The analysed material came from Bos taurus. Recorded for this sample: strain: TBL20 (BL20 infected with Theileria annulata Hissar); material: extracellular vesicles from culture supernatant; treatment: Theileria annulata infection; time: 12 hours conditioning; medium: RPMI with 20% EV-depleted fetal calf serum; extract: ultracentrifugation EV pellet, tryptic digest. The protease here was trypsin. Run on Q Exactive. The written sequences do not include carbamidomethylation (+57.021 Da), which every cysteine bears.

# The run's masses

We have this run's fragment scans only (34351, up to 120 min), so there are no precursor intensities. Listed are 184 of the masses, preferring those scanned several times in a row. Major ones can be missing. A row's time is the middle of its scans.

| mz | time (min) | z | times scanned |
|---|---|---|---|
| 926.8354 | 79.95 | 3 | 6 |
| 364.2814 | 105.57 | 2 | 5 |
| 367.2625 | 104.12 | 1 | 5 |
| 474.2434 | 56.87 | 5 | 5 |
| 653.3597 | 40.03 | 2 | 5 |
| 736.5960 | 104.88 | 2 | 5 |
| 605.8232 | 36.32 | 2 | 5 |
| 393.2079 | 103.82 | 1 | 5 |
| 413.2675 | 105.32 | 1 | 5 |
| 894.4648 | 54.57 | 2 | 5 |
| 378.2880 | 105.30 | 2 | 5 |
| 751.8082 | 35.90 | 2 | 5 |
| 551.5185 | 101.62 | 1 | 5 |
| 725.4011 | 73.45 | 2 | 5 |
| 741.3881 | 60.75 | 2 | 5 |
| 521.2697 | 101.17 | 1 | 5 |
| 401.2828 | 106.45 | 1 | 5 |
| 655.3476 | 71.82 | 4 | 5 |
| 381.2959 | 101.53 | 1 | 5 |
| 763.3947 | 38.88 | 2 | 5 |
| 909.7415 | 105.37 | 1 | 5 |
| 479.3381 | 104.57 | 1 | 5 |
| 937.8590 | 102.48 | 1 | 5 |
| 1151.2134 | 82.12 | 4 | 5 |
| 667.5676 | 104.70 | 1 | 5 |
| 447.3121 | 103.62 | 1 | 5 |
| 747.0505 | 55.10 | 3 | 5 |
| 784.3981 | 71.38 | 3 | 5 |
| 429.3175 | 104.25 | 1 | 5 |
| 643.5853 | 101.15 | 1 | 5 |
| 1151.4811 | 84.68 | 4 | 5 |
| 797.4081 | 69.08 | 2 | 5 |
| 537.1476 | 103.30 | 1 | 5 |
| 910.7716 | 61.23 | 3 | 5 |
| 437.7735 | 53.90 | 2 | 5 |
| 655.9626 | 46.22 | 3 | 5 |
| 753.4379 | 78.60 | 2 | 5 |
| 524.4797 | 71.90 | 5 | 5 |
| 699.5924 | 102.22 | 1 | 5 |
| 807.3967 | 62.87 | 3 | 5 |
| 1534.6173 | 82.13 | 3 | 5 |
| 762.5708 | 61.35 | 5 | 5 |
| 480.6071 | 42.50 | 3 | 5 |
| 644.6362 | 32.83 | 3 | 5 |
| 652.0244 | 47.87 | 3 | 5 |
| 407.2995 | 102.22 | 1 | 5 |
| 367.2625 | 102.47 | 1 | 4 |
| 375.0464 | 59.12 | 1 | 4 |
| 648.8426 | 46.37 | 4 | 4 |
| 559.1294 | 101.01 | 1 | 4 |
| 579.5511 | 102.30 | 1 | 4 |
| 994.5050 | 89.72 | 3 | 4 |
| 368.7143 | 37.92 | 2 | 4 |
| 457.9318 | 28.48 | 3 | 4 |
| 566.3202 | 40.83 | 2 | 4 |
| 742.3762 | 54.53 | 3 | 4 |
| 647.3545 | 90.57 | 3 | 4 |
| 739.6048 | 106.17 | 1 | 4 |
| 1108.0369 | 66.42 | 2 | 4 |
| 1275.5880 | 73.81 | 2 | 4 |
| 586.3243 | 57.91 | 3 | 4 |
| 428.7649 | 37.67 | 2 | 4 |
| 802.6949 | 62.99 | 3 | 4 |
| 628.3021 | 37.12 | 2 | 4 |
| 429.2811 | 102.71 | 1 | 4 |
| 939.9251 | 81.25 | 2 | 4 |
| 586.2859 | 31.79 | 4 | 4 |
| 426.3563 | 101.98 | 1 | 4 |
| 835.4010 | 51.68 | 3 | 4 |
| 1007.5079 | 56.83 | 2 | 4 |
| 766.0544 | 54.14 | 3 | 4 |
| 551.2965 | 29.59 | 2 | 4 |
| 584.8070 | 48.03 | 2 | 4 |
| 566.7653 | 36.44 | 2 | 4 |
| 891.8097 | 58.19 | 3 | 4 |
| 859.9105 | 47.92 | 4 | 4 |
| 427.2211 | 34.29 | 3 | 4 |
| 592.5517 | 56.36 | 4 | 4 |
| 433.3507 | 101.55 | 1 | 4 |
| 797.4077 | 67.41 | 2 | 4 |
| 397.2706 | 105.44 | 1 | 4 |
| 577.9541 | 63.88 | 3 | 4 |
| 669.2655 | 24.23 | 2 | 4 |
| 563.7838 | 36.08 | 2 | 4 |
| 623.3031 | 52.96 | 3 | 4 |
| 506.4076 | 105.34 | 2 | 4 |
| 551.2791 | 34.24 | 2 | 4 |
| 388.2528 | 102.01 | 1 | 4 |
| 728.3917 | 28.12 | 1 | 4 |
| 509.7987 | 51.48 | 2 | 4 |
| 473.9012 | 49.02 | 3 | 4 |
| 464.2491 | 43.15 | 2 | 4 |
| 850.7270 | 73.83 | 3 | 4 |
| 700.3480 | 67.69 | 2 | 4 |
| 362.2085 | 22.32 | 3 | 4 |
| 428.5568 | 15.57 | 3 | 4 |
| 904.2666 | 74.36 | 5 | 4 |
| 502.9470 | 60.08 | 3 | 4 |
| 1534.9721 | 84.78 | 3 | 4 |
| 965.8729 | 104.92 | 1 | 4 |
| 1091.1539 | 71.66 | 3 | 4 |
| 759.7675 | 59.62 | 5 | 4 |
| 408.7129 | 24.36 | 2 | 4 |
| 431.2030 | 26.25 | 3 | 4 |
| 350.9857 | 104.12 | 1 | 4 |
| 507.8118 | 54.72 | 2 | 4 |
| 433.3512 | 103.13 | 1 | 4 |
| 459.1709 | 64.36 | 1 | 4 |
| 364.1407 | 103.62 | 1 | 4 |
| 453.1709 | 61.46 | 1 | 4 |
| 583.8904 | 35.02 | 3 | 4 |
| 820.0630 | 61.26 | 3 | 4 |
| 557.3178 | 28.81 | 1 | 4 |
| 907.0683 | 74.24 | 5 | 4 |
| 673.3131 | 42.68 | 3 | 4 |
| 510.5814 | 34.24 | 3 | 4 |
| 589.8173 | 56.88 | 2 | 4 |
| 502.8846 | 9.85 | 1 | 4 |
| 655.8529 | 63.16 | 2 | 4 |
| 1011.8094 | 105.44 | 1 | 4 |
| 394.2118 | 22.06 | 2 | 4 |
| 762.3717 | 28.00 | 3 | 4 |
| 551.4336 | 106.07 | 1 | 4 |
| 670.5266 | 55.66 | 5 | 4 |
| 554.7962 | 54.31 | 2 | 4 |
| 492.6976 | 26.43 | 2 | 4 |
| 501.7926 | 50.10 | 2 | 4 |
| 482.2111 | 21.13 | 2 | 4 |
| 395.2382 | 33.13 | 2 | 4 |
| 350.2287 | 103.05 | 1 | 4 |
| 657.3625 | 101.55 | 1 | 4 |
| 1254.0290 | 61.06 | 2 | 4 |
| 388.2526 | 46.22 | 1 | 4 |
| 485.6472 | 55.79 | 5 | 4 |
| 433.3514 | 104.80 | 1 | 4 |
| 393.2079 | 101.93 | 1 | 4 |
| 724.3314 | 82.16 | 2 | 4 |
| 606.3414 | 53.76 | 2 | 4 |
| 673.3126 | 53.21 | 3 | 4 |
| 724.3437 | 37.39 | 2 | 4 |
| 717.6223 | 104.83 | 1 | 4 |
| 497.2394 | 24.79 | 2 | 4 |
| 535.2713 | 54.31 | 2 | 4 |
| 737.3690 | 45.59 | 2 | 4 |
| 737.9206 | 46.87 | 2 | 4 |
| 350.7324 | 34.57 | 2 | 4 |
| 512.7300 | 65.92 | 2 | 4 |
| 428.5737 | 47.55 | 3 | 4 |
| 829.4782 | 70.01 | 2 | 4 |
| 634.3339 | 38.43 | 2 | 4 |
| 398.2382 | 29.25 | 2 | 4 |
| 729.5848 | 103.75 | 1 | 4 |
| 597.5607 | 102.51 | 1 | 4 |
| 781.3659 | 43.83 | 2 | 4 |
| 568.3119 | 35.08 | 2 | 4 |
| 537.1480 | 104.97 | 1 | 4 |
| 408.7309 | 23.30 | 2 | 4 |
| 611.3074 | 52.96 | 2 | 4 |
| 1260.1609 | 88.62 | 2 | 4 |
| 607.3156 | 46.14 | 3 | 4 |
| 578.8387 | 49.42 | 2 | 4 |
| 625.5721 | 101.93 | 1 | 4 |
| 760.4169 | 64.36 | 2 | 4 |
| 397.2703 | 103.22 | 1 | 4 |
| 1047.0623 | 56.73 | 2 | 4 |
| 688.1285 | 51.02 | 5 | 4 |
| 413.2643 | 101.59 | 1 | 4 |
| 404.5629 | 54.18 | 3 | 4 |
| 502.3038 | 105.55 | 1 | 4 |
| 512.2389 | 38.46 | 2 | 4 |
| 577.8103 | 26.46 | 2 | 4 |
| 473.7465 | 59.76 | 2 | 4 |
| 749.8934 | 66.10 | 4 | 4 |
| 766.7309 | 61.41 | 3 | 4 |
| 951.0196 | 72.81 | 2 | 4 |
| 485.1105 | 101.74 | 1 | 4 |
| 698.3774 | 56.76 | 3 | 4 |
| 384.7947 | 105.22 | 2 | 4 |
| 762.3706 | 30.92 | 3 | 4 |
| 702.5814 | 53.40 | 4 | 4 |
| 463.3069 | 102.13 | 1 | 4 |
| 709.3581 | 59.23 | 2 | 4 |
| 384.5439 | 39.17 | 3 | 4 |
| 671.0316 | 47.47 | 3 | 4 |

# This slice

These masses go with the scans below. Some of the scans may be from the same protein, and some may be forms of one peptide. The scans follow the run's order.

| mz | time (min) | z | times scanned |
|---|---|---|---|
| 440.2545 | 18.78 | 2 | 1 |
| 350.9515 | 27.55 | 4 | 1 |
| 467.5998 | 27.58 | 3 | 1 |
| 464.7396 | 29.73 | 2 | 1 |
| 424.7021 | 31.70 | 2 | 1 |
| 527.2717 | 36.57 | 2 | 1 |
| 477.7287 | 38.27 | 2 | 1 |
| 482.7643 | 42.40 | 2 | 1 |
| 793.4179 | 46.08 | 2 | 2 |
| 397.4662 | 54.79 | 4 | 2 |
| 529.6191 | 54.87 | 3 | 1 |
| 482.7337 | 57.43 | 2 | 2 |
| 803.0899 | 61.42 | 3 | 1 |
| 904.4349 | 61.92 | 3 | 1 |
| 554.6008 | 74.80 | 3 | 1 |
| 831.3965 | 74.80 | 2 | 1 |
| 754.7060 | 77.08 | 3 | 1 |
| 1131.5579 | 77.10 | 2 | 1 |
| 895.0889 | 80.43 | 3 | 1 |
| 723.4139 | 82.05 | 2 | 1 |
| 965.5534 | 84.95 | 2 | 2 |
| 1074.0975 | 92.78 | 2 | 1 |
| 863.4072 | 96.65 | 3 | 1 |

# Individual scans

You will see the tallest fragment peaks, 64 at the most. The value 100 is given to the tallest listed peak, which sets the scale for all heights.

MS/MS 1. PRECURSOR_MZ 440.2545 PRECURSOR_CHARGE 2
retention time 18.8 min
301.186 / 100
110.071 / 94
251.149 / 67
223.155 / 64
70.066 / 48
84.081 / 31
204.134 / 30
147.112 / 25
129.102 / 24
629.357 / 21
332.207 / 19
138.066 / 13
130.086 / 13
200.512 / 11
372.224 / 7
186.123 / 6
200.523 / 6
Peptide call: HLVASAPGK
Confidence in the match: almost certain, 99%
Source protein: Corticosteroid-binding globulin (SERPINA6, E1BF81)
Peak labels:
| m/z | ion |
|---|---|
| 70.066 | P immonium |
| 84.081 | K-NH3 immonium |
| 110.071 | H immonium |
| 129.102 | y1-H2O |
| 130.086 | y1-NH3 |
| 147.112 | y1 |
| 186.123 | y2-H2O |
| 204.134 | y2 |
| 223.155 | a2 |
| 251.149 | b2 |
| 301.186 | y3 |
| 332.207 | b3-H2O |
| 372.224 | y4 |
| 629.357 | y7 |

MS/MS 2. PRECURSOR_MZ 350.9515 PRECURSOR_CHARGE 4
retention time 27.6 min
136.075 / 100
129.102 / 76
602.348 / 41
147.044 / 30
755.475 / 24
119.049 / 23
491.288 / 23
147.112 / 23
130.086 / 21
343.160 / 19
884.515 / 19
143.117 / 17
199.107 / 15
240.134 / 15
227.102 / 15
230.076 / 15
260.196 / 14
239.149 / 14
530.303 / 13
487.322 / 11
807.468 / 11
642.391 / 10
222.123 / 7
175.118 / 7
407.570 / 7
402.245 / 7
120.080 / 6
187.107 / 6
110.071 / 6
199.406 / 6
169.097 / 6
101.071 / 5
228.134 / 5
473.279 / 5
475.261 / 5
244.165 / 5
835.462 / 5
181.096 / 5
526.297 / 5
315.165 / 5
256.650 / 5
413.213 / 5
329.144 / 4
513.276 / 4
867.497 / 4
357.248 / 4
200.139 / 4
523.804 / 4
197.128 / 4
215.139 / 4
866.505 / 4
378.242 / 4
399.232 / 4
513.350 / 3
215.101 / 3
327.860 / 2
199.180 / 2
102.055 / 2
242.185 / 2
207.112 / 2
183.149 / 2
Peptide call: YQKPELERPIK
Confidence in the match: almost certain, 99%
Source protein: Blood-brain barrier large neutral amino acid transporter (SLC7A5, Q9TU26)
Peak labels:
| m/z | ion |
|---|---|
| 101.071 | Q immonium |
| 102.055 | E immonium |
| 129.102 | y1-H2O |
| 130.086 | y1-NH3 |
| 136.075 | Y immonium |
| 147.112 | y1 |
| 242.185 | y2-H2O |
| 260.196 | y2 |
| 327.860 | y8^3+ |
| 357.248 | y3 |
| 378.242 | y6^2+ |
| 399.232 | int LER |
| 491.288 | y8^2+ |
| 513.350 | y4 |
| 642.391 | y5 |
| 755.475 | y6 |
| 866.505 | y7-H2O |
| 867.497 | y7-NH3 |
| 884.515 | y7 |

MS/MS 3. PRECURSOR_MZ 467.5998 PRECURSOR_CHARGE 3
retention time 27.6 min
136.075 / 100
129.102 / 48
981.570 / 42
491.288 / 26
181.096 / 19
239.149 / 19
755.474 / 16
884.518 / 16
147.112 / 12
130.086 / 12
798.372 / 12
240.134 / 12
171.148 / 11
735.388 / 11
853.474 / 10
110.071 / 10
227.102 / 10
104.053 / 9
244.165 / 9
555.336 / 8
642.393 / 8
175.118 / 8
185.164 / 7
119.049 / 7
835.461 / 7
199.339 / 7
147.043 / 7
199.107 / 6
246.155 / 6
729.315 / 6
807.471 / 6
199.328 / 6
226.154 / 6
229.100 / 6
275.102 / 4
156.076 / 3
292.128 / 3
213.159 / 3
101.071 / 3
The same neutral mass as scan 2, at another charge and at about the same time. Shared peaks include that scan's y1, y5, y6, y7 and y8^2+.
Peptide call: YQKPELERPIK
Confidence in the match: almost certain, 98%
Source protein: Blood-brain barrier large neutral amino acid transporter (SLC7A5, Q9TU26)
Peak labels:
| m/z | ion |
|---|---|
| 101.071 | Q immonium |
| 129.102 | y1-H2O |
| 130.086 | y1-NH3 |
| 136.075 | Y immonium |
| 147.112 | y1 |
| 199.107 | int PE-CO |
| 226.154 | int KP |
| 227.102 | int PE |
| 275.102 | b2-NH3 |
| 292.128 | b2 |
| 491.288 | y8^2+ |
| 555.336 | y9^2+ |
| 642.393 | y5 |
| 755.474 | y6 |
| 884.518 | y7 |
| 981.570 | y8 |

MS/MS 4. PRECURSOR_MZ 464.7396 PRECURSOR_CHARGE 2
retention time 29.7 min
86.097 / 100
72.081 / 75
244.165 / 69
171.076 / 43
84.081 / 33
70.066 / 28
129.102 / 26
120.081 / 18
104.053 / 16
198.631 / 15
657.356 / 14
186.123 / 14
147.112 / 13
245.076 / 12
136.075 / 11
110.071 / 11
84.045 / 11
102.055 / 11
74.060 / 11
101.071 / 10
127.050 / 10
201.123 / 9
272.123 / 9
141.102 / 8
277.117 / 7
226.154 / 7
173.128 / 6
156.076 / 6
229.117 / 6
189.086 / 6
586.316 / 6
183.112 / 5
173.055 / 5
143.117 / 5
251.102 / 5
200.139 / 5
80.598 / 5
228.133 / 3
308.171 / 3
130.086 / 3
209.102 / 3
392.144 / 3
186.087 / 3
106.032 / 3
Peptide call: GDVANLDPK
Confidence in the match: almost certain, 99%
Source protein: Blood-brain barrier large neutral amino acid transporter (SLC7A5, Q9TU26)
Peak labels:
| m/z | ion |
|---|---|
| 70.066 | P immonium |
| 72.081 | V immonium |
| 84.081 | K-NH3 immonium |
| 86.097 | L/I immonium |
| 129.102 | y1-H2O |
| 130.086 | y1-NH3 |
| 147.112 | y1 |
| 173.055 | b2 |
| 186.087 | int AN |
| 200.139 | int NL-CO |
| 201.123 | int LD-CO |
| 226.154 | y2-H2O |
| 228.133 | int NL |
| 229.117 | int LD |
| 244.165 | y2 |
| 272.123 | b3 |
| 586.316 | y5 |
| 657.356 | y6 |

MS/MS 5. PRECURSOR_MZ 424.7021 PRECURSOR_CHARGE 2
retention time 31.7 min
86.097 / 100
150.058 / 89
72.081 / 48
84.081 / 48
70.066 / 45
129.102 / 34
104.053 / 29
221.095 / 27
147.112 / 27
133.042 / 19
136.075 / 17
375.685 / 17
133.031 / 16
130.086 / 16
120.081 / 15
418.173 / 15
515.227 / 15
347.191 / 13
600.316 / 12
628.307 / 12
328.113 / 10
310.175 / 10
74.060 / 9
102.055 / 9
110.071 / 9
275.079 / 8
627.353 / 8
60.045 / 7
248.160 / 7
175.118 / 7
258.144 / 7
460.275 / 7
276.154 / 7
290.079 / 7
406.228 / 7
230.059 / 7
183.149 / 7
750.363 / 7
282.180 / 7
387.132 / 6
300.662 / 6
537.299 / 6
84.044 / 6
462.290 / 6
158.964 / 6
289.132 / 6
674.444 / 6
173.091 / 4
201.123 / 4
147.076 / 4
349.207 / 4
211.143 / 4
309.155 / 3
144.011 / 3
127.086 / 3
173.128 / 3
Peptide call: KCEPIAM
Confidence in the match: highly likely, 95%
Source protein: Coronin-1A (CORO1A, Q92176)
Peak labels:
| m/z | ion |
|---|---|
| 70.066 | P immonium |
| 84.044 | E-H2O immonium |
| 84.081 | K-NH3 immonium |
| 86.097 | L/I immonium |
| 102.055 | E immonium |
| 104.053 | M immonium |
| 133.042 | C(cam) immonium |
| 150.058 | y1 |
| 183.149 | int PI-CO |
| 211.143 | int PI |
| 221.095 | y2 |
| 282.180 | int PIA |
| 289.132 | b2 |
| 290.079 | int CE |
| 387.132 | int CEP |
| 418.173 | b3 |
| 515.227 | b4 |
| 600.316 | a5 |
| 628.307 | b5 |

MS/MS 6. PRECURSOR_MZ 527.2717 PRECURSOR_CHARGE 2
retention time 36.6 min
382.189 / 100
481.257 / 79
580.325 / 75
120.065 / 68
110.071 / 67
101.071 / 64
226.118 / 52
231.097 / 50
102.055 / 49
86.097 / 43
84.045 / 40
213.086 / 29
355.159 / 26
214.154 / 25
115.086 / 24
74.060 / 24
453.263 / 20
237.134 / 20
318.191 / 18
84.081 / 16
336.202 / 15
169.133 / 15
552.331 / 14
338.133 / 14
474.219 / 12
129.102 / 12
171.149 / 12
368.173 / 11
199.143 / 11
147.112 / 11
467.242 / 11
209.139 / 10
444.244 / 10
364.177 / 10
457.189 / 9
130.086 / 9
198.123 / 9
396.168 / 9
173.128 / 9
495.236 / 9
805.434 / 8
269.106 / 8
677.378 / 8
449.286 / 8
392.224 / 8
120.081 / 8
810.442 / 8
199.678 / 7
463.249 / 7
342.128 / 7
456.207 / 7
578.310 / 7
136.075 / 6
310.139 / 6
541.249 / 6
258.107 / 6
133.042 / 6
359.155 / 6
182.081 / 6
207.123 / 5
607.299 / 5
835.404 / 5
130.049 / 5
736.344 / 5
Peptide call: LMHVVPQET
Confidence in the match: almost certain, 99%
Source protein: Blood-brain barrier large neutral amino acid transporter (SLC7A5, Q9TU26)
Peak labels:
| m/z | ion |
|---|---|
| 74.060 | T immonium |
| 84.045 | E-H2O immonium |
| 86.097 | L/I immonium |
| 101.071 | Q immonium |
| 102.055 | y1-H2O |
| 110.071 | H immonium |
| 120.065 | y1 |
| 171.149 | int VV-CO |
| 198.123 | int PQ-CO |
| 199.143 | int VV |
| 209.139 | int HV-CO |
| 226.118 | int PQ |
| 231.097 | y2-H2O |
| 237.134 | int HV |
| 258.107 | int QE |
| 269.106 | int MH |
| 336.202 | int HVV |
| 355.159 | int PQE |
| 359.155 | y3-H2O |
| 364.177 | b3-H2O |
| 368.173 | int MHV |
| 382.189 | b3 |
| 453.263 | a4 |
| 456.207 | y4-H2O |
| 457.189 | y4-NH3 |
| 463.249 | b4-H2O |
| 467.242 | int MHVV |
| 474.219 | y4 |
| 481.257 | b4 |
| 552.331 | a5 |
| 580.325 | b5 |
| 677.378 | b6 |
| 805.434 | b7 |

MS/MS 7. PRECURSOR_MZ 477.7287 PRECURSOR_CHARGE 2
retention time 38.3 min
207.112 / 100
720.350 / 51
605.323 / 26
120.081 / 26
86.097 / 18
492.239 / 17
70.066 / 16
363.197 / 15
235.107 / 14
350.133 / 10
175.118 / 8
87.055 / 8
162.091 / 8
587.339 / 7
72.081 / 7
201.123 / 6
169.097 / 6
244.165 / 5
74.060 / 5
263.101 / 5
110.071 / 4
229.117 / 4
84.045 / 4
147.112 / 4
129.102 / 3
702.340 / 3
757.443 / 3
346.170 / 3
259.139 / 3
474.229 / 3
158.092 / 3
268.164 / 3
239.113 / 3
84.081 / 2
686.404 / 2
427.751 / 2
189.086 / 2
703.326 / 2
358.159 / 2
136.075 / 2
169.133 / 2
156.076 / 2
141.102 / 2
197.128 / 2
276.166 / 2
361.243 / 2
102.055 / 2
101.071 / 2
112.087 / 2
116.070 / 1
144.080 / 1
Peptide call: SFDLESTR
Confidence in the match: almost certain, 99%
Source protein: Corticosteroid-binding globulin (SERPINA6, E1BF81)
Peak labels:
| m/z | ion |
|---|---|
| 74.060 | T immonium |
| 84.045 | E-H2O immonium |
| 86.097 | L/I immonium |
| 102.055 | E immonium |
| 112.087 | R-NH3 immonium |
| 120.081 | F immonium |
| 158.092 | y1-NH3 |
| 175.118 | y1 |
| 189.086 | int ST |
| 201.123 | int DL-CO |
| 207.112 | a2 |
| 229.117 | int DL |
| 235.107 | b2 |
| 259.139 | y2-NH3 |
| 263.101 | int FD |
| 276.166 | y2 |
| 346.170 | y3-NH3 |
| 350.133 | b3 |
| 358.159 | int DLE |
| 363.197 | y3 |
| 474.229 | y4-H2O |
| 492.239 | y4 |
| 605.323 | y5 |
| 702.340 | y6-H2O |
| 703.326 | y6-NH3 |
| 720.350 | y6 |

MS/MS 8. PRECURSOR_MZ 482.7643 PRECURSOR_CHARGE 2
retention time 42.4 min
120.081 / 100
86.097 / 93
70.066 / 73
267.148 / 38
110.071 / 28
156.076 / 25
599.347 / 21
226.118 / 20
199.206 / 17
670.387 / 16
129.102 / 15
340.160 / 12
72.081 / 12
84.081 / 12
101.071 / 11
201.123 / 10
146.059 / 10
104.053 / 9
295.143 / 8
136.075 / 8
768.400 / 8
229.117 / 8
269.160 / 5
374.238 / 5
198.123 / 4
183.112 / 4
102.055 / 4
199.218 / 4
Peptide call: FFAPQNLK
Confidence in the match: about even, 50%
Next best: something else (about even, 50%)
Source protein: Inter-alpha-trypsin inhibitor heavy chain H1 (ITIH1, Q0VCM5), if the peptide is right
Peak labels:
| m/z | ion |
|---|---|
| 70.066 | P immonium |
| 84.081 | K-NH3 immonium |
| 86.097 | L/I immonium |
| 101.071 | Q immonium |
| 120.081 | F immonium |
| 129.102 | y1-H2O |
| 198.123 | int PQ-CO |
| 226.118 | int PQ |
| 267.148 | a2 |
| 295.143 | b2 |
| 340.160 | int PQN |
| 374.238 | y3 |
| 599.347 | y5 |
| 670.387 | y6 |

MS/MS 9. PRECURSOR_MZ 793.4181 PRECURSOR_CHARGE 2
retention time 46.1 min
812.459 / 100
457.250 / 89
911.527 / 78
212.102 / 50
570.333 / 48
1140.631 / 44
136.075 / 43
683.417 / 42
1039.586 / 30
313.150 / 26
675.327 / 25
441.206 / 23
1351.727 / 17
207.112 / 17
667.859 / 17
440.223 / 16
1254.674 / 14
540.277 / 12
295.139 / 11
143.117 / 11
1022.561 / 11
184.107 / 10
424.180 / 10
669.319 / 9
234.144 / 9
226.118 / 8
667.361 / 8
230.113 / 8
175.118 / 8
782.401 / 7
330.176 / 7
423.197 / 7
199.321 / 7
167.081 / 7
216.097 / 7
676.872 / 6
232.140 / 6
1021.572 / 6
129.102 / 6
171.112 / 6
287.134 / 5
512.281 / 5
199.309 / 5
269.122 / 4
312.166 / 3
Peptide call: YAPNTQVEILPQGR
Confidence in the match: almost certain, 99%
Source protein: Macrophage-capping protein (CAPG, Q865V6)
Peak labels:
| m/z | ion |
|---|---|
| 136.075 | Y immonium |
| 175.118 | y1 |
| 184.107 | int PN-CO |
| 207.112 | a2 |
| 212.102 | int PN |
| 216.097 | int NT |
| 226.118 | int PQ |
| 230.113 | int TQ |
| 232.140 | y2 |
| 295.139 | int PNT-H2O |
| 313.150 | int PNT |
| 440.223 | y4-NH3 |
| 441.206 | int PNTQ |
| 457.250 | y4 |
| 540.277 | int PNTQV |
| 570.333 | y5 |
| 667.361 | y12-H2O^2+ |
| 667.859 | y12-NH3^2+ |
| 669.319 | int PNTQVE |
| 683.417 | y6 |
| 812.459 | y7 |
| 911.527 | y8 |
| 1021.572 | y9-H2O |
| 1022.561 | y9-NH3 |
| 1039.586 | y9 |
| 1140.631 | y10 |
| 1254.674 | y11 |
| 1351.727 | y12 |

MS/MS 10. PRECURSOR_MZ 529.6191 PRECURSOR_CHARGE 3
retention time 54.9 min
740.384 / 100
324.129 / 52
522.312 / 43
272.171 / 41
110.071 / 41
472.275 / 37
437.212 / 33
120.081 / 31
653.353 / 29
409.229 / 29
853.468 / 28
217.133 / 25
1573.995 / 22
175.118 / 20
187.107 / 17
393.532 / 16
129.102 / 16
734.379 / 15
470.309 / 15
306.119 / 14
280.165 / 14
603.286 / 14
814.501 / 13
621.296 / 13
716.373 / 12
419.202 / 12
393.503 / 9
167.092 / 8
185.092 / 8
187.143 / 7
Peptide call: EGHLPSILSMIHPR
Confidence in the match: almost certain, 99%
Source protein: Blood-brain barrier large neutral amino acid transporter (SLC7A5, Q9TU26)
Peak labels:
| m/z | ion |
|---|---|
| 110.071 | H immonium |
| 175.118 | y1 |
| 185.092 | int PS |
| 272.171 | y2 |
| 306.119 | b3-H2O |
| 324.129 | b3 |
| 409.229 | y3 |
| 419.202 | b4-H2O |
| 437.212 | b4 |
| 522.312 | y4 |
| 603.286 | b6-H2O |
| 621.296 | b6 |
| 653.353 | y5 |
| 716.373 | b7-H2O |
| 734.379 | b7 |
| 740.384 | y6 |
| 853.468 | y7 |

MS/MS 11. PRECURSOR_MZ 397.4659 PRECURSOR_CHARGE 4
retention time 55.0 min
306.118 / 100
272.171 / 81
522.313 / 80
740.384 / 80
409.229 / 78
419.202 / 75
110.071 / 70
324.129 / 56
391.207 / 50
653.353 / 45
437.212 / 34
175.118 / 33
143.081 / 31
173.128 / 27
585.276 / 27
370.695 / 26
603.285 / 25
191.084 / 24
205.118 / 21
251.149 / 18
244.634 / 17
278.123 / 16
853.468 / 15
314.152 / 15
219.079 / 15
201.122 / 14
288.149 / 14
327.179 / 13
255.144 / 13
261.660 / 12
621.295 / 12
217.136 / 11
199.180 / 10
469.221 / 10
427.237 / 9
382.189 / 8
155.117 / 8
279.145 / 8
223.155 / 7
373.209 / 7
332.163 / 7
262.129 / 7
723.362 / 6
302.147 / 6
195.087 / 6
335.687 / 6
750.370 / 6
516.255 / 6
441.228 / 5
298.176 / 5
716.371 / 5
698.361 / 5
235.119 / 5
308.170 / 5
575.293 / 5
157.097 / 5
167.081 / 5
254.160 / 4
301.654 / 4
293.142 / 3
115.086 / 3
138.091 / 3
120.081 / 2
The same neutral mass as scan 10, in a different charge state and at about the same time. The peaks in common include scan 10's b6, y1, y2, y3, y4, y5, y6 and y7.
Peptide call: EGHLPSILSMIHPR
Confidence in the match: almost certain, 99%
Source protein: Blood-brain barrier large neutral amino acid transporter (SLC7A5, Q9TU26)
Peak labels:
| m/z | ion |
|---|---|
| 110.071 | H immonium |
| 173.128 | int SI-CO |
| 175.118 | y1 |
| 191.084 | int SM-CO |
| 195.087 | int GH |
| 201.122 | int SI |
| 205.118 | y3^2+ |
| 219.079 | int SM |
| 223.155 | int HL-CO |
| 235.119 | int HP |
| 251.149 | int HL |
| 254.160 | y2-H2O |
| 255.144 | y2-NH3 |
| 261.660 | y4^2+ |
| 272.171 | y2 |
| 298.176 | int LPS |
| 302.147 | b6-H2O^2+ |
| 306.118 | b3-H2O |
| 308.170 | int GHL |
| 314.152 | int LSM-H2O |
| 324.129 | b3 |
| 327.179 | y5^2+ |
| 332.163 | int LSM |
| 370.695 | y6^2+ |
| 382.189 | int MIH |
| 409.229 | y3 |
| 419.202 | b4-H2O |
| 427.237 | y7^2+ |
| 437.212 | b4 |
| 469.221 | int SMIH |
| 516.255 | b5-H2O |
| 522.313 | y4 |
| 603.285 | b6-H2O |
| 621.295 | b6 |
| 653.353 | y5 |
| 716.371 | b7-H2O |
| 723.362 | y6-NH3 |
| 740.384 | y6 |
| 853.468 | y7 |

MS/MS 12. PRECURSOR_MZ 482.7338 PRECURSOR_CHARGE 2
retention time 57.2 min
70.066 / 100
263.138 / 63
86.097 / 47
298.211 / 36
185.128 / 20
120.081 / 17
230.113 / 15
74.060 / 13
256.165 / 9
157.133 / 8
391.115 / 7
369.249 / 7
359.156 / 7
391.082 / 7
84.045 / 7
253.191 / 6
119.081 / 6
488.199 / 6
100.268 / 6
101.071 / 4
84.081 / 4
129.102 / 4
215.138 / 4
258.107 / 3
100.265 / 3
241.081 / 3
Peptide call: TQEELTPF
Confidence in the match: highly likely, 95%
Source protein: Apolipoprotein A-II (APOA2, P81644)
Peak labels:
| m/z | ion |
|---|---|
| 70.066 | P immonium |
| 74.060 | a1 |
| 84.045 | E-H2O immonium |
| 86.097 | L/I immonium |
| 101.071 | Q immonium |
| 120.081 | F immonium |
| 215.138 | int LT |
| 230.113 | b2 |
| 258.107 | int QE |
| 263.138 | y2 |
| 359.156 | b3 |
| 488.199 | b4 |

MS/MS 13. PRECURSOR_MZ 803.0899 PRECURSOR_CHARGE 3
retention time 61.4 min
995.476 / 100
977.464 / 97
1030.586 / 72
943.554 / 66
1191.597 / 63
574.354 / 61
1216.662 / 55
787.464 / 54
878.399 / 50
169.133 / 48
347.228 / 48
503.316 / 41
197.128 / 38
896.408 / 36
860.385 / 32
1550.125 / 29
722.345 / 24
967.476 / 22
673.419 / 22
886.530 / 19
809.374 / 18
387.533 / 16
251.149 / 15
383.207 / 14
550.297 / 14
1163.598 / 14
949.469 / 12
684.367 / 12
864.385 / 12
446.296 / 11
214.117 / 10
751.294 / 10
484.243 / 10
Peptide call: ILGEHGDSSVPVWSGVNVAGVSLK
Confidence in the match: almost certain, 99%
Source protein: L-lactate dehydrogenase A chain (LDHA, P19858)
Peak labels:
| m/z | ion |
|---|---|
| 169.133 | int VP-CO |
| 197.128 | int VP |
| 214.117 | int VN |
| 347.228 | y3 |
| 383.207 | int PVW |
| 446.296 | y4 |
| 503.316 | y5 |
| 550.297 | b5 |
| 574.354 | y6 |
| 673.419 | y7 |
| 722.345 | b7 |
| 787.464 | y8 |
| 809.374 | b8 |
| 878.399 | b9-H2O |
| 886.530 | y9 |
| 896.408 | b9 |
| 943.554 | y10 |
| 967.476 | a10 |
| 977.464 | b10-H2O |
| 995.476 | b10 |
| 1030.586 | y11 |
| 1163.598 | a12 |
| 1191.597 | b12 |
| 1216.662 | y12 |

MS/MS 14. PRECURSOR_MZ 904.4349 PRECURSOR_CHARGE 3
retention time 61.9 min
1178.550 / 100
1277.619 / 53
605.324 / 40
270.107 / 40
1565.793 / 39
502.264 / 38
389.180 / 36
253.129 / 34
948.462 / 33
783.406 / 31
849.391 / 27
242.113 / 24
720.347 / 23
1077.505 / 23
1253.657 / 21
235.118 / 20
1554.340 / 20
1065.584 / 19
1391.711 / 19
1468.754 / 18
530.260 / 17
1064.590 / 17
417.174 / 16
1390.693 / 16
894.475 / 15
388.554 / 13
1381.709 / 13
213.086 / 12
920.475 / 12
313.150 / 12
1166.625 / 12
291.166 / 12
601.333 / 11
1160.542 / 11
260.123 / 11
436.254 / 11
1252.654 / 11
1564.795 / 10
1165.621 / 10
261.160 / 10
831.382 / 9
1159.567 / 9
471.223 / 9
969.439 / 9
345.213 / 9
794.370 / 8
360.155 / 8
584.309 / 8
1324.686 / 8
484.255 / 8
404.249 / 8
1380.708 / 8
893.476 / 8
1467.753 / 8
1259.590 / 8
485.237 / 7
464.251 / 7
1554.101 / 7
Peptide call: unassigned

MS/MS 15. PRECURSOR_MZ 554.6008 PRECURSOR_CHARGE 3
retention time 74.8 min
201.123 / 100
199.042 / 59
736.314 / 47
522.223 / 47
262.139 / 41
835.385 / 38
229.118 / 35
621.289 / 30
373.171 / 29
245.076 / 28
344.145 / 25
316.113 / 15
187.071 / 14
Peptide call: DLADEVALVDVMEDK
Confidence in the match: highly likely, 90%
Source protein: L-lactate dehydrogenase A chain (LDHA, P19858)
Peak labels:
| m/z | ion |
|---|---|
| 187.071 | int AD |
| 201.123 | a2 |
| 229.118 | b2 |
| 245.076 | int DE |
| 262.139 | y2 |
| 316.113 | int ADE |
| 344.145 | int DEV |
| 373.171 | y3-H2O |
| 522.223 | y4 |
| 621.289 | y5 |
| 736.314 | y6 |
| 835.385 | y7 |

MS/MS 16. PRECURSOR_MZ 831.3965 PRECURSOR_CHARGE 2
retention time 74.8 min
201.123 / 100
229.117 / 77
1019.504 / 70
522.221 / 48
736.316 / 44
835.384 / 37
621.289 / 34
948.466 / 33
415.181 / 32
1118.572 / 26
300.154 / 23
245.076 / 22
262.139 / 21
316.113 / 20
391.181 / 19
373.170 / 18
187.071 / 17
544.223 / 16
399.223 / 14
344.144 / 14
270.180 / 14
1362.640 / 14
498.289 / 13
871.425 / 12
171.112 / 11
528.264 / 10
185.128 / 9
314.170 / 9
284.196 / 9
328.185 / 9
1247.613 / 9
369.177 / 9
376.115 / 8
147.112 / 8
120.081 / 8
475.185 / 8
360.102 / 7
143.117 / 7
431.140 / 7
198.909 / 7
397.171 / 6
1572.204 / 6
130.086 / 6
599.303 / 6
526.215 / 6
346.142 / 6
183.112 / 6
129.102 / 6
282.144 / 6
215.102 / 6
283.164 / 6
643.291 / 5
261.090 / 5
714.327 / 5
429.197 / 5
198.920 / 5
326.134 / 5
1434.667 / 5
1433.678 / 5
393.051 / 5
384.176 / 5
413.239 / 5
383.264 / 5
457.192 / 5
Same neutral mass as scan 15, in a different charge state and at about the same time. The peaks in common include scan 15's b2, y2, y4, y5, y6 and y7.
Peptide call: DLADEVALVDVMEDK
Confidence in the match: almost certain, 99%
Source protein: L-lactate dehydrogenase A chain (LDHA, P19858)
Peak labels:
| m/z | ion |
|---|---|
| 129.102 | y1-H2O |
| 130.086 | y1-NH3 |
| 143.117 | int VA-CO |
| 147.112 | y1 |
| 171.112 | int VA |
| 185.128 | int LA |
| 187.071 | int AD |
| 201.123 | a2 |
| 215.102 | int VD |
| 229.117 | b2 |
| 245.076 | int DE |
| 261.090 | int ME |
| 262.139 | y2 |
| 282.144 | b3-H2O |
| 284.196 | int VAL |
| 300.154 | b3 |
| 314.170 | int VDV |
| 316.113 | int ADE |
| 326.134 | int DEV-H2O |
| 328.185 | int LVD |
| 344.144 | int DEV |
| 346.142 | int DVM |
| 373.170 | y3-H2O |
| 376.115 | int MED |
| 383.264 | int VALV |
| 391.181 | y3 |
| 397.171 | b4-H2O |
| 399.223 | int ALVD |
| 413.239 | int EVAL |
| 415.181 | b4 |
| 429.197 | int LADE |
| 475.185 | int DVME |
| 522.221 | y4 |
| 526.215 | b5-H2O |
| 544.223 | b5 |
| 621.289 | y5 |
| 643.291 | b6 |
| 714.327 | b7 |
| 736.316 | y6 |
| 835.384 | y7 |
| 948.466 | y8 |
| 1019.504 | y9 |
| 1118.572 | y10 |
| 1247.613 | y11 |
| 1362.640 | y12 |
| 1433.678 | y13 |

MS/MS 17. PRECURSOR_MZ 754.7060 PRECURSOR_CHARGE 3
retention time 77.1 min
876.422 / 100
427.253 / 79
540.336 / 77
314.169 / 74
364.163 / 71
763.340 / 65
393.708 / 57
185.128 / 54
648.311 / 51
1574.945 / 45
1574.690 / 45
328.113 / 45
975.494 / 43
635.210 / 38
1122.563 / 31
Peptide call: ALELLIPDDCFVLDNGLCGK
Confidence in the match: almost certain, 99%
Source protein: Macrophage-capping protein (CAPG, Q865V6)
Peak labels:
| m/z | ion |
|---|---|
| 185.128 | b2 |
| 314.169 | b3 |
| 328.113 | int PDD |
| 364.163 | y3 |
| 427.253 | b4 |
| 540.336 | b5 |
| 635.210 | int PDDCF |
| 648.311 | y6 |
| 763.340 | y7 |
| 876.422 | y8 |
| 975.494 | y9 |
| 1122.563 | y10 |

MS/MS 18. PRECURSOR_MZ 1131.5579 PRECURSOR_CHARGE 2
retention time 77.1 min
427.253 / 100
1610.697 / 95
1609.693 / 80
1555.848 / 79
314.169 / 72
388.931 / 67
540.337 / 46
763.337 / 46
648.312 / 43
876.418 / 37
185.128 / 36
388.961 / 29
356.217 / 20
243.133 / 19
The same neutral mass as scan 17, at another charge and at about the same time. The peaks in common include scan 17's b2, b3, b4, b5, y6, y7 and y8.
Peptide call: ALELLIPDDCFVLDNGLCGK
Confidence in the match: highly likely, 90%
Source protein: Macrophage-capping protein (CAPG, Q865V6)
Peak labels:
| m/z | ion |
|---|---|
| 185.128 | b2 |
| 243.133 | int LE |
| 314.169 | b3 |
| 356.217 | int LEL |
| 427.253 | b4 |
| 540.337 | b5 |
| 648.312 | y6 |
| 763.337 | y7 |
| 876.418 | y8 |
| 1609.693 | y14 |
| 1610.697 | y14 M+1 |

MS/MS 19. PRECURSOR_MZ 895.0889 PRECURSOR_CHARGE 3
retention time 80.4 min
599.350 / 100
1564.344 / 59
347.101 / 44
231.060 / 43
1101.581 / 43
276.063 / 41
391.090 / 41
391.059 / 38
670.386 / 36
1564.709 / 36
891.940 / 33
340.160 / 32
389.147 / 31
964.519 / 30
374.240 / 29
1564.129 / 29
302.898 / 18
Peptide call: DDACDLLVANNYFAHFFAPQNLK
Confidence in the match: highly likely, 90%
Source protein: Inter-alpha-trypsin inhibitor heavy chain H1 (ITIH1, Q0VCM5)
Peak labels:
| m/z | ion |
|---|---|
| 231.060 | b2 |
| 276.063 | int CD |
| 340.160 | int PQN |
| 347.101 | int DAC |
| 374.240 | y3 |
| 389.147 | int CDL |
| 599.350 | y5 |
| 670.386 | y6 |
| 964.519 | y8 |
| 1101.581 | y9 |

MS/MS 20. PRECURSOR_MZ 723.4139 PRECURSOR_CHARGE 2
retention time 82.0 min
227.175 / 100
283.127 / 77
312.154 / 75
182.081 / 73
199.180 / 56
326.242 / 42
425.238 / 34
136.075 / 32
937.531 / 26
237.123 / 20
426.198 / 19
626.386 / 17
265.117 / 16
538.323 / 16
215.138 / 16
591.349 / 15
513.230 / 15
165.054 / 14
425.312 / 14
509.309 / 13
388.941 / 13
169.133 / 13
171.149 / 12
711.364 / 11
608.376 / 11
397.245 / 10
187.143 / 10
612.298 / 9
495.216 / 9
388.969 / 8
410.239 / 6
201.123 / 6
Peptide call: LLVVSNPVDILTY
Confidence in the match: more likely than not, 65%
Next best: IIVVSNPVDILTY (less likely, 35%)
These differ only by I and L, which have the same mass.
Source protein: L-lactate dehydrogenase A chain (LDHA, P19858) (or a close relative)
Peak labels for the first candidate:
| m/z | ion |
|---|---|
| 136.075 | Y immonium |
| 182.081 | y1 |
| 187.143 | int LT-CO |
| 199.180 | a2 |
| 215.138 | int LT |
| 227.175 | b2 |
| 265.117 | y2-H2O |
| 283.127 | y2 |
| 312.154 | int PVD |
| 326.242 | b3 |
| 425.238 | int PVDI |
| 425.312 | b4 |
| 426.198 | int NPVD |
| 538.323 | int PVDIL |
| 608.376 | b6-H2O |
| 626.386 | b6 |
| 937.531 | b9 |

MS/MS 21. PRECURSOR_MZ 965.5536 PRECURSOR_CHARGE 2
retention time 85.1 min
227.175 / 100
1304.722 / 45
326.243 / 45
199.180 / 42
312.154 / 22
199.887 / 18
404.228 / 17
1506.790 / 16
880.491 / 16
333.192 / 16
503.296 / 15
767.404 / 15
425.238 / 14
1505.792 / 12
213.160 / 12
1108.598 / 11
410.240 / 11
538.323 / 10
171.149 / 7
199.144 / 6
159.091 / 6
Peptide call: LLVVSNPVDILTYVAWK
Confidence in the match: highly likely, 90%
Next best: LIVVSNPVDILTYVAWK (less likely, 5%)
These differ only by I and L, which have the same mass.
Source protein: L-lactate dehydrogenase A chain (LDHA, P19858) (or a close relative)
Peak labels for the first candidate:
| m/z | ion |
|---|---|
| 159.091 | W immonium |
| 171.149 | int VV-CO |
| 199.144 | int VV |
| 199.180 | a2 |
| 213.160 | int LV |
| 227.175 | b2 |
| 312.154 | int PVD |
| 326.243 | b3 |
| 333.192 | y2 |
| 404.228 | y3 |
| 425.238 | int PVDI |
| 503.296 | y4 |
| 538.323 | int PVDIL |
| 767.404 | y6 |
| 880.491 | y7 |
| 1108.598 | y9 |
| 1304.722 | y11 |
| 1505.792 | y13 |
| 1506.790 | y13 M+1 |

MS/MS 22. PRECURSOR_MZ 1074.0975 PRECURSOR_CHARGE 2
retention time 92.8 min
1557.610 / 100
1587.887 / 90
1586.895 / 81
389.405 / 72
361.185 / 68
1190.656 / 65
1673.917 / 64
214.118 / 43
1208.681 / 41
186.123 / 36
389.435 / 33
Peptide call: NVFISPVSISTALAMLSLGAR
Confidence in the match: highly likely, 90%
Source protein: Corticosteroid-binding globulin (SERPINA6, E1BF81)
Peak labels:
| m/z | ion |
|---|---|
| 186.123 | a2 |
| 214.118 | b2 |
| 361.185 | b3 |
| 1190.656 | y12 |
| 1586.895 | y16 |
| 1587.887 | y16 M+1 |
| 1673.917 | y17 |

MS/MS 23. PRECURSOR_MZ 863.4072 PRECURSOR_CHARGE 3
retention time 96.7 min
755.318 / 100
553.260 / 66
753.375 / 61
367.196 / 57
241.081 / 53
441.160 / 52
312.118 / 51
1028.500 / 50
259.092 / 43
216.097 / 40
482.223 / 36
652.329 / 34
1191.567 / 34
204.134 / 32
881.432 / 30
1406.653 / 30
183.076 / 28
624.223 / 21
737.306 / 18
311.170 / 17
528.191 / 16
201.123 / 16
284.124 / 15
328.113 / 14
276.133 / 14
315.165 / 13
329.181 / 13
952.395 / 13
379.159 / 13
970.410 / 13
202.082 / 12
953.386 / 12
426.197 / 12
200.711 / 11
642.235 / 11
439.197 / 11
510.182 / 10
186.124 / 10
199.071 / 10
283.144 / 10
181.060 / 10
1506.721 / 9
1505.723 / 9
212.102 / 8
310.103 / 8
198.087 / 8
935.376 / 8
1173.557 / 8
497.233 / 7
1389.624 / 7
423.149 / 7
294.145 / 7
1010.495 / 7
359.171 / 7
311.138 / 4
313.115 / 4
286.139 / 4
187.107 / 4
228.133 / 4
Peptide call: [Gln->pyro-Glu]-QAEESNLQSLVSQYFQTVADYGK
Confidence in the match: almost certain, 99%
Source protein: Apolipoprotein A-II (APOA2, P81644)
Peak labels:
| m/z | ion |
|---|---|
| 183.076 | b2 |
| 186.124 | y2-H2O |
| 187.107 | y2-NH3 |
| 198.087 | int QS-H2O |
| 201.123 | int SL |
| 202.082 | int SN |
| 204.134 | y2 |
| 216.097 | int QS |
| 228.133 | int NL |
| 241.081 | int EE-H2O |
| 259.092 | int EE |
| 276.133 | int FQ |
| 283.144 | int YF-CO |
| 284.124 | a3 |
| 286.139 | int VAD |
| 311.138 | int YF |
| 311.170 | int LQS-H2O |
| 312.118 | b3 |
| 315.165 | int SNL |
| 329.181 | int LQS |
| 367.196 | y3 |
| 379.159 | int SQY |
| 423.149 | b4-H2O |
| 439.197 | int QYF |
| 441.160 | b4 |
| 482.223 | y4 |
| 510.182 | b5-H2O |
| 528.191 | b5 |
| 553.260 | y5 |
| 624.223 | b6-H2O |
| 642.235 | b6 |
| 652.329 | y6 |
| 737.306 | b7-H2O |
| 753.375 | y7 |
| 755.318 | b7 |
| 881.432 | y8 |
| 952.395 | b9-H2O |
| 953.386 | b9-NH3 |
| 970.410 | b9 |
| 1010.495 | y9-H2O |
| 1028.500 | y9 |
| 1173.557 | y10-H2O |
| 1191.567 | y10 |
| 1389.624 | y12-NH3 |
| 1406.653 | y12 |
| 1505.723 | y13 |
| 1506.721 | y13 M+1 |

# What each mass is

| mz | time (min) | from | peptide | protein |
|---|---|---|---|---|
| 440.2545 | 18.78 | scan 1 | HLVASAPGK | SERPINA6 |
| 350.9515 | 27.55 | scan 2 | YQKPELERPIK | SLC7A5 |
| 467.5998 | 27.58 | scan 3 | YQKPELERPIK | SLC7A5 |
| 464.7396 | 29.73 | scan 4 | GDVANLDPK | SLC7A5 |
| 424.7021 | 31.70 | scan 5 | KCEPIAM | CORO1A |
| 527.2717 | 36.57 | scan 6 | LMHVVPQET | SLC7A5 |
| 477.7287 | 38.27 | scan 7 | SFDLESTR | SERPINA6 |
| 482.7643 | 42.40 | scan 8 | FFAPQNLK (only a guess) | ITIH1, if the peptide is right |
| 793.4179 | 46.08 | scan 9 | YAPNTQVEILPQGR | CAPG |
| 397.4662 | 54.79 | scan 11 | EGHLPSILSMIHPR | SLC7A5 |
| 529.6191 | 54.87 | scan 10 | EGHLPSILSMIHPR | SLC7A5 |
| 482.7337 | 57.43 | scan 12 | TQEELTPF | APOA2 |
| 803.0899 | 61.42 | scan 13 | ILGEHGDSSVPVWSGVNVAGVSLK | LDHA |
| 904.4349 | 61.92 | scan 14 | unlabelled | - |
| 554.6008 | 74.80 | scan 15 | DLADEVALVDVMEDK | LDHA |
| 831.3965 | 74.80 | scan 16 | DLADEVALVDVMEDK | LDHA |
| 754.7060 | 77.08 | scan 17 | ALELLIPDDCFVLDNGLCGK | CAPG |
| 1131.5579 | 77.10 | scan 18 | ALELLIPDDCFVLDNGLCGK | CAPG |
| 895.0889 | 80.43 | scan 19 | DDACDLLVANNYFAHFFAPQNLK | ITIH1 |
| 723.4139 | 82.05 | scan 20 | LLVVSNPVDILTY (I or L uncertain) | LDHA (or a close relative) |
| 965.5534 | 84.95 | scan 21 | LLVVSNPVDILTYVAWK | LDHA (or a close relative) |
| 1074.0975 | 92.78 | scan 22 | NVFISPVSISTALAMLSLGAR | SERPINA6 |
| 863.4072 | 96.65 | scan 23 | [Gln->pyro-Glu]-QAEESNLQSLVSQYFQTVADYGK | APOA2 |

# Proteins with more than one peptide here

- Scans 1, 7 and 22: 3 peptides of Corticosteroid-binding globulin (SERPINA6, E1BF81). These scans cover residues 52-81 and 209-216 of its 404 residues.
- Scans 2, 3, 4, 6, 10 and 11: 4 peptides of Blood-brain barrier large neutral amino acid transporter (SLC7A5, Q9TU26). These scans cover residues 220-228, 354-367, 418-428 and 497-505 of its 505 residues.
- Scans 9, 17 and 18: 2 peptides of Macrophage-capping protein (CAPG, Q865V6). These scans cover residues 274-293 and 323-336 of its 349 residues.
- Scans 12 and 23: 2 peptides of Apolipoprotein A-II (APOA2, P81644). These scans cover residues 24-46 and 68-75 of its 100 residues.
- Scans 13, 15, 16, 20 and 21: 4 peptides of L-lactate dehydrogenase A chain (LDHA, P19858). These scans cover residues 43-57, 133-149 and 189-212 of its 332 residues. 2 of the peptides could also come from a close relative.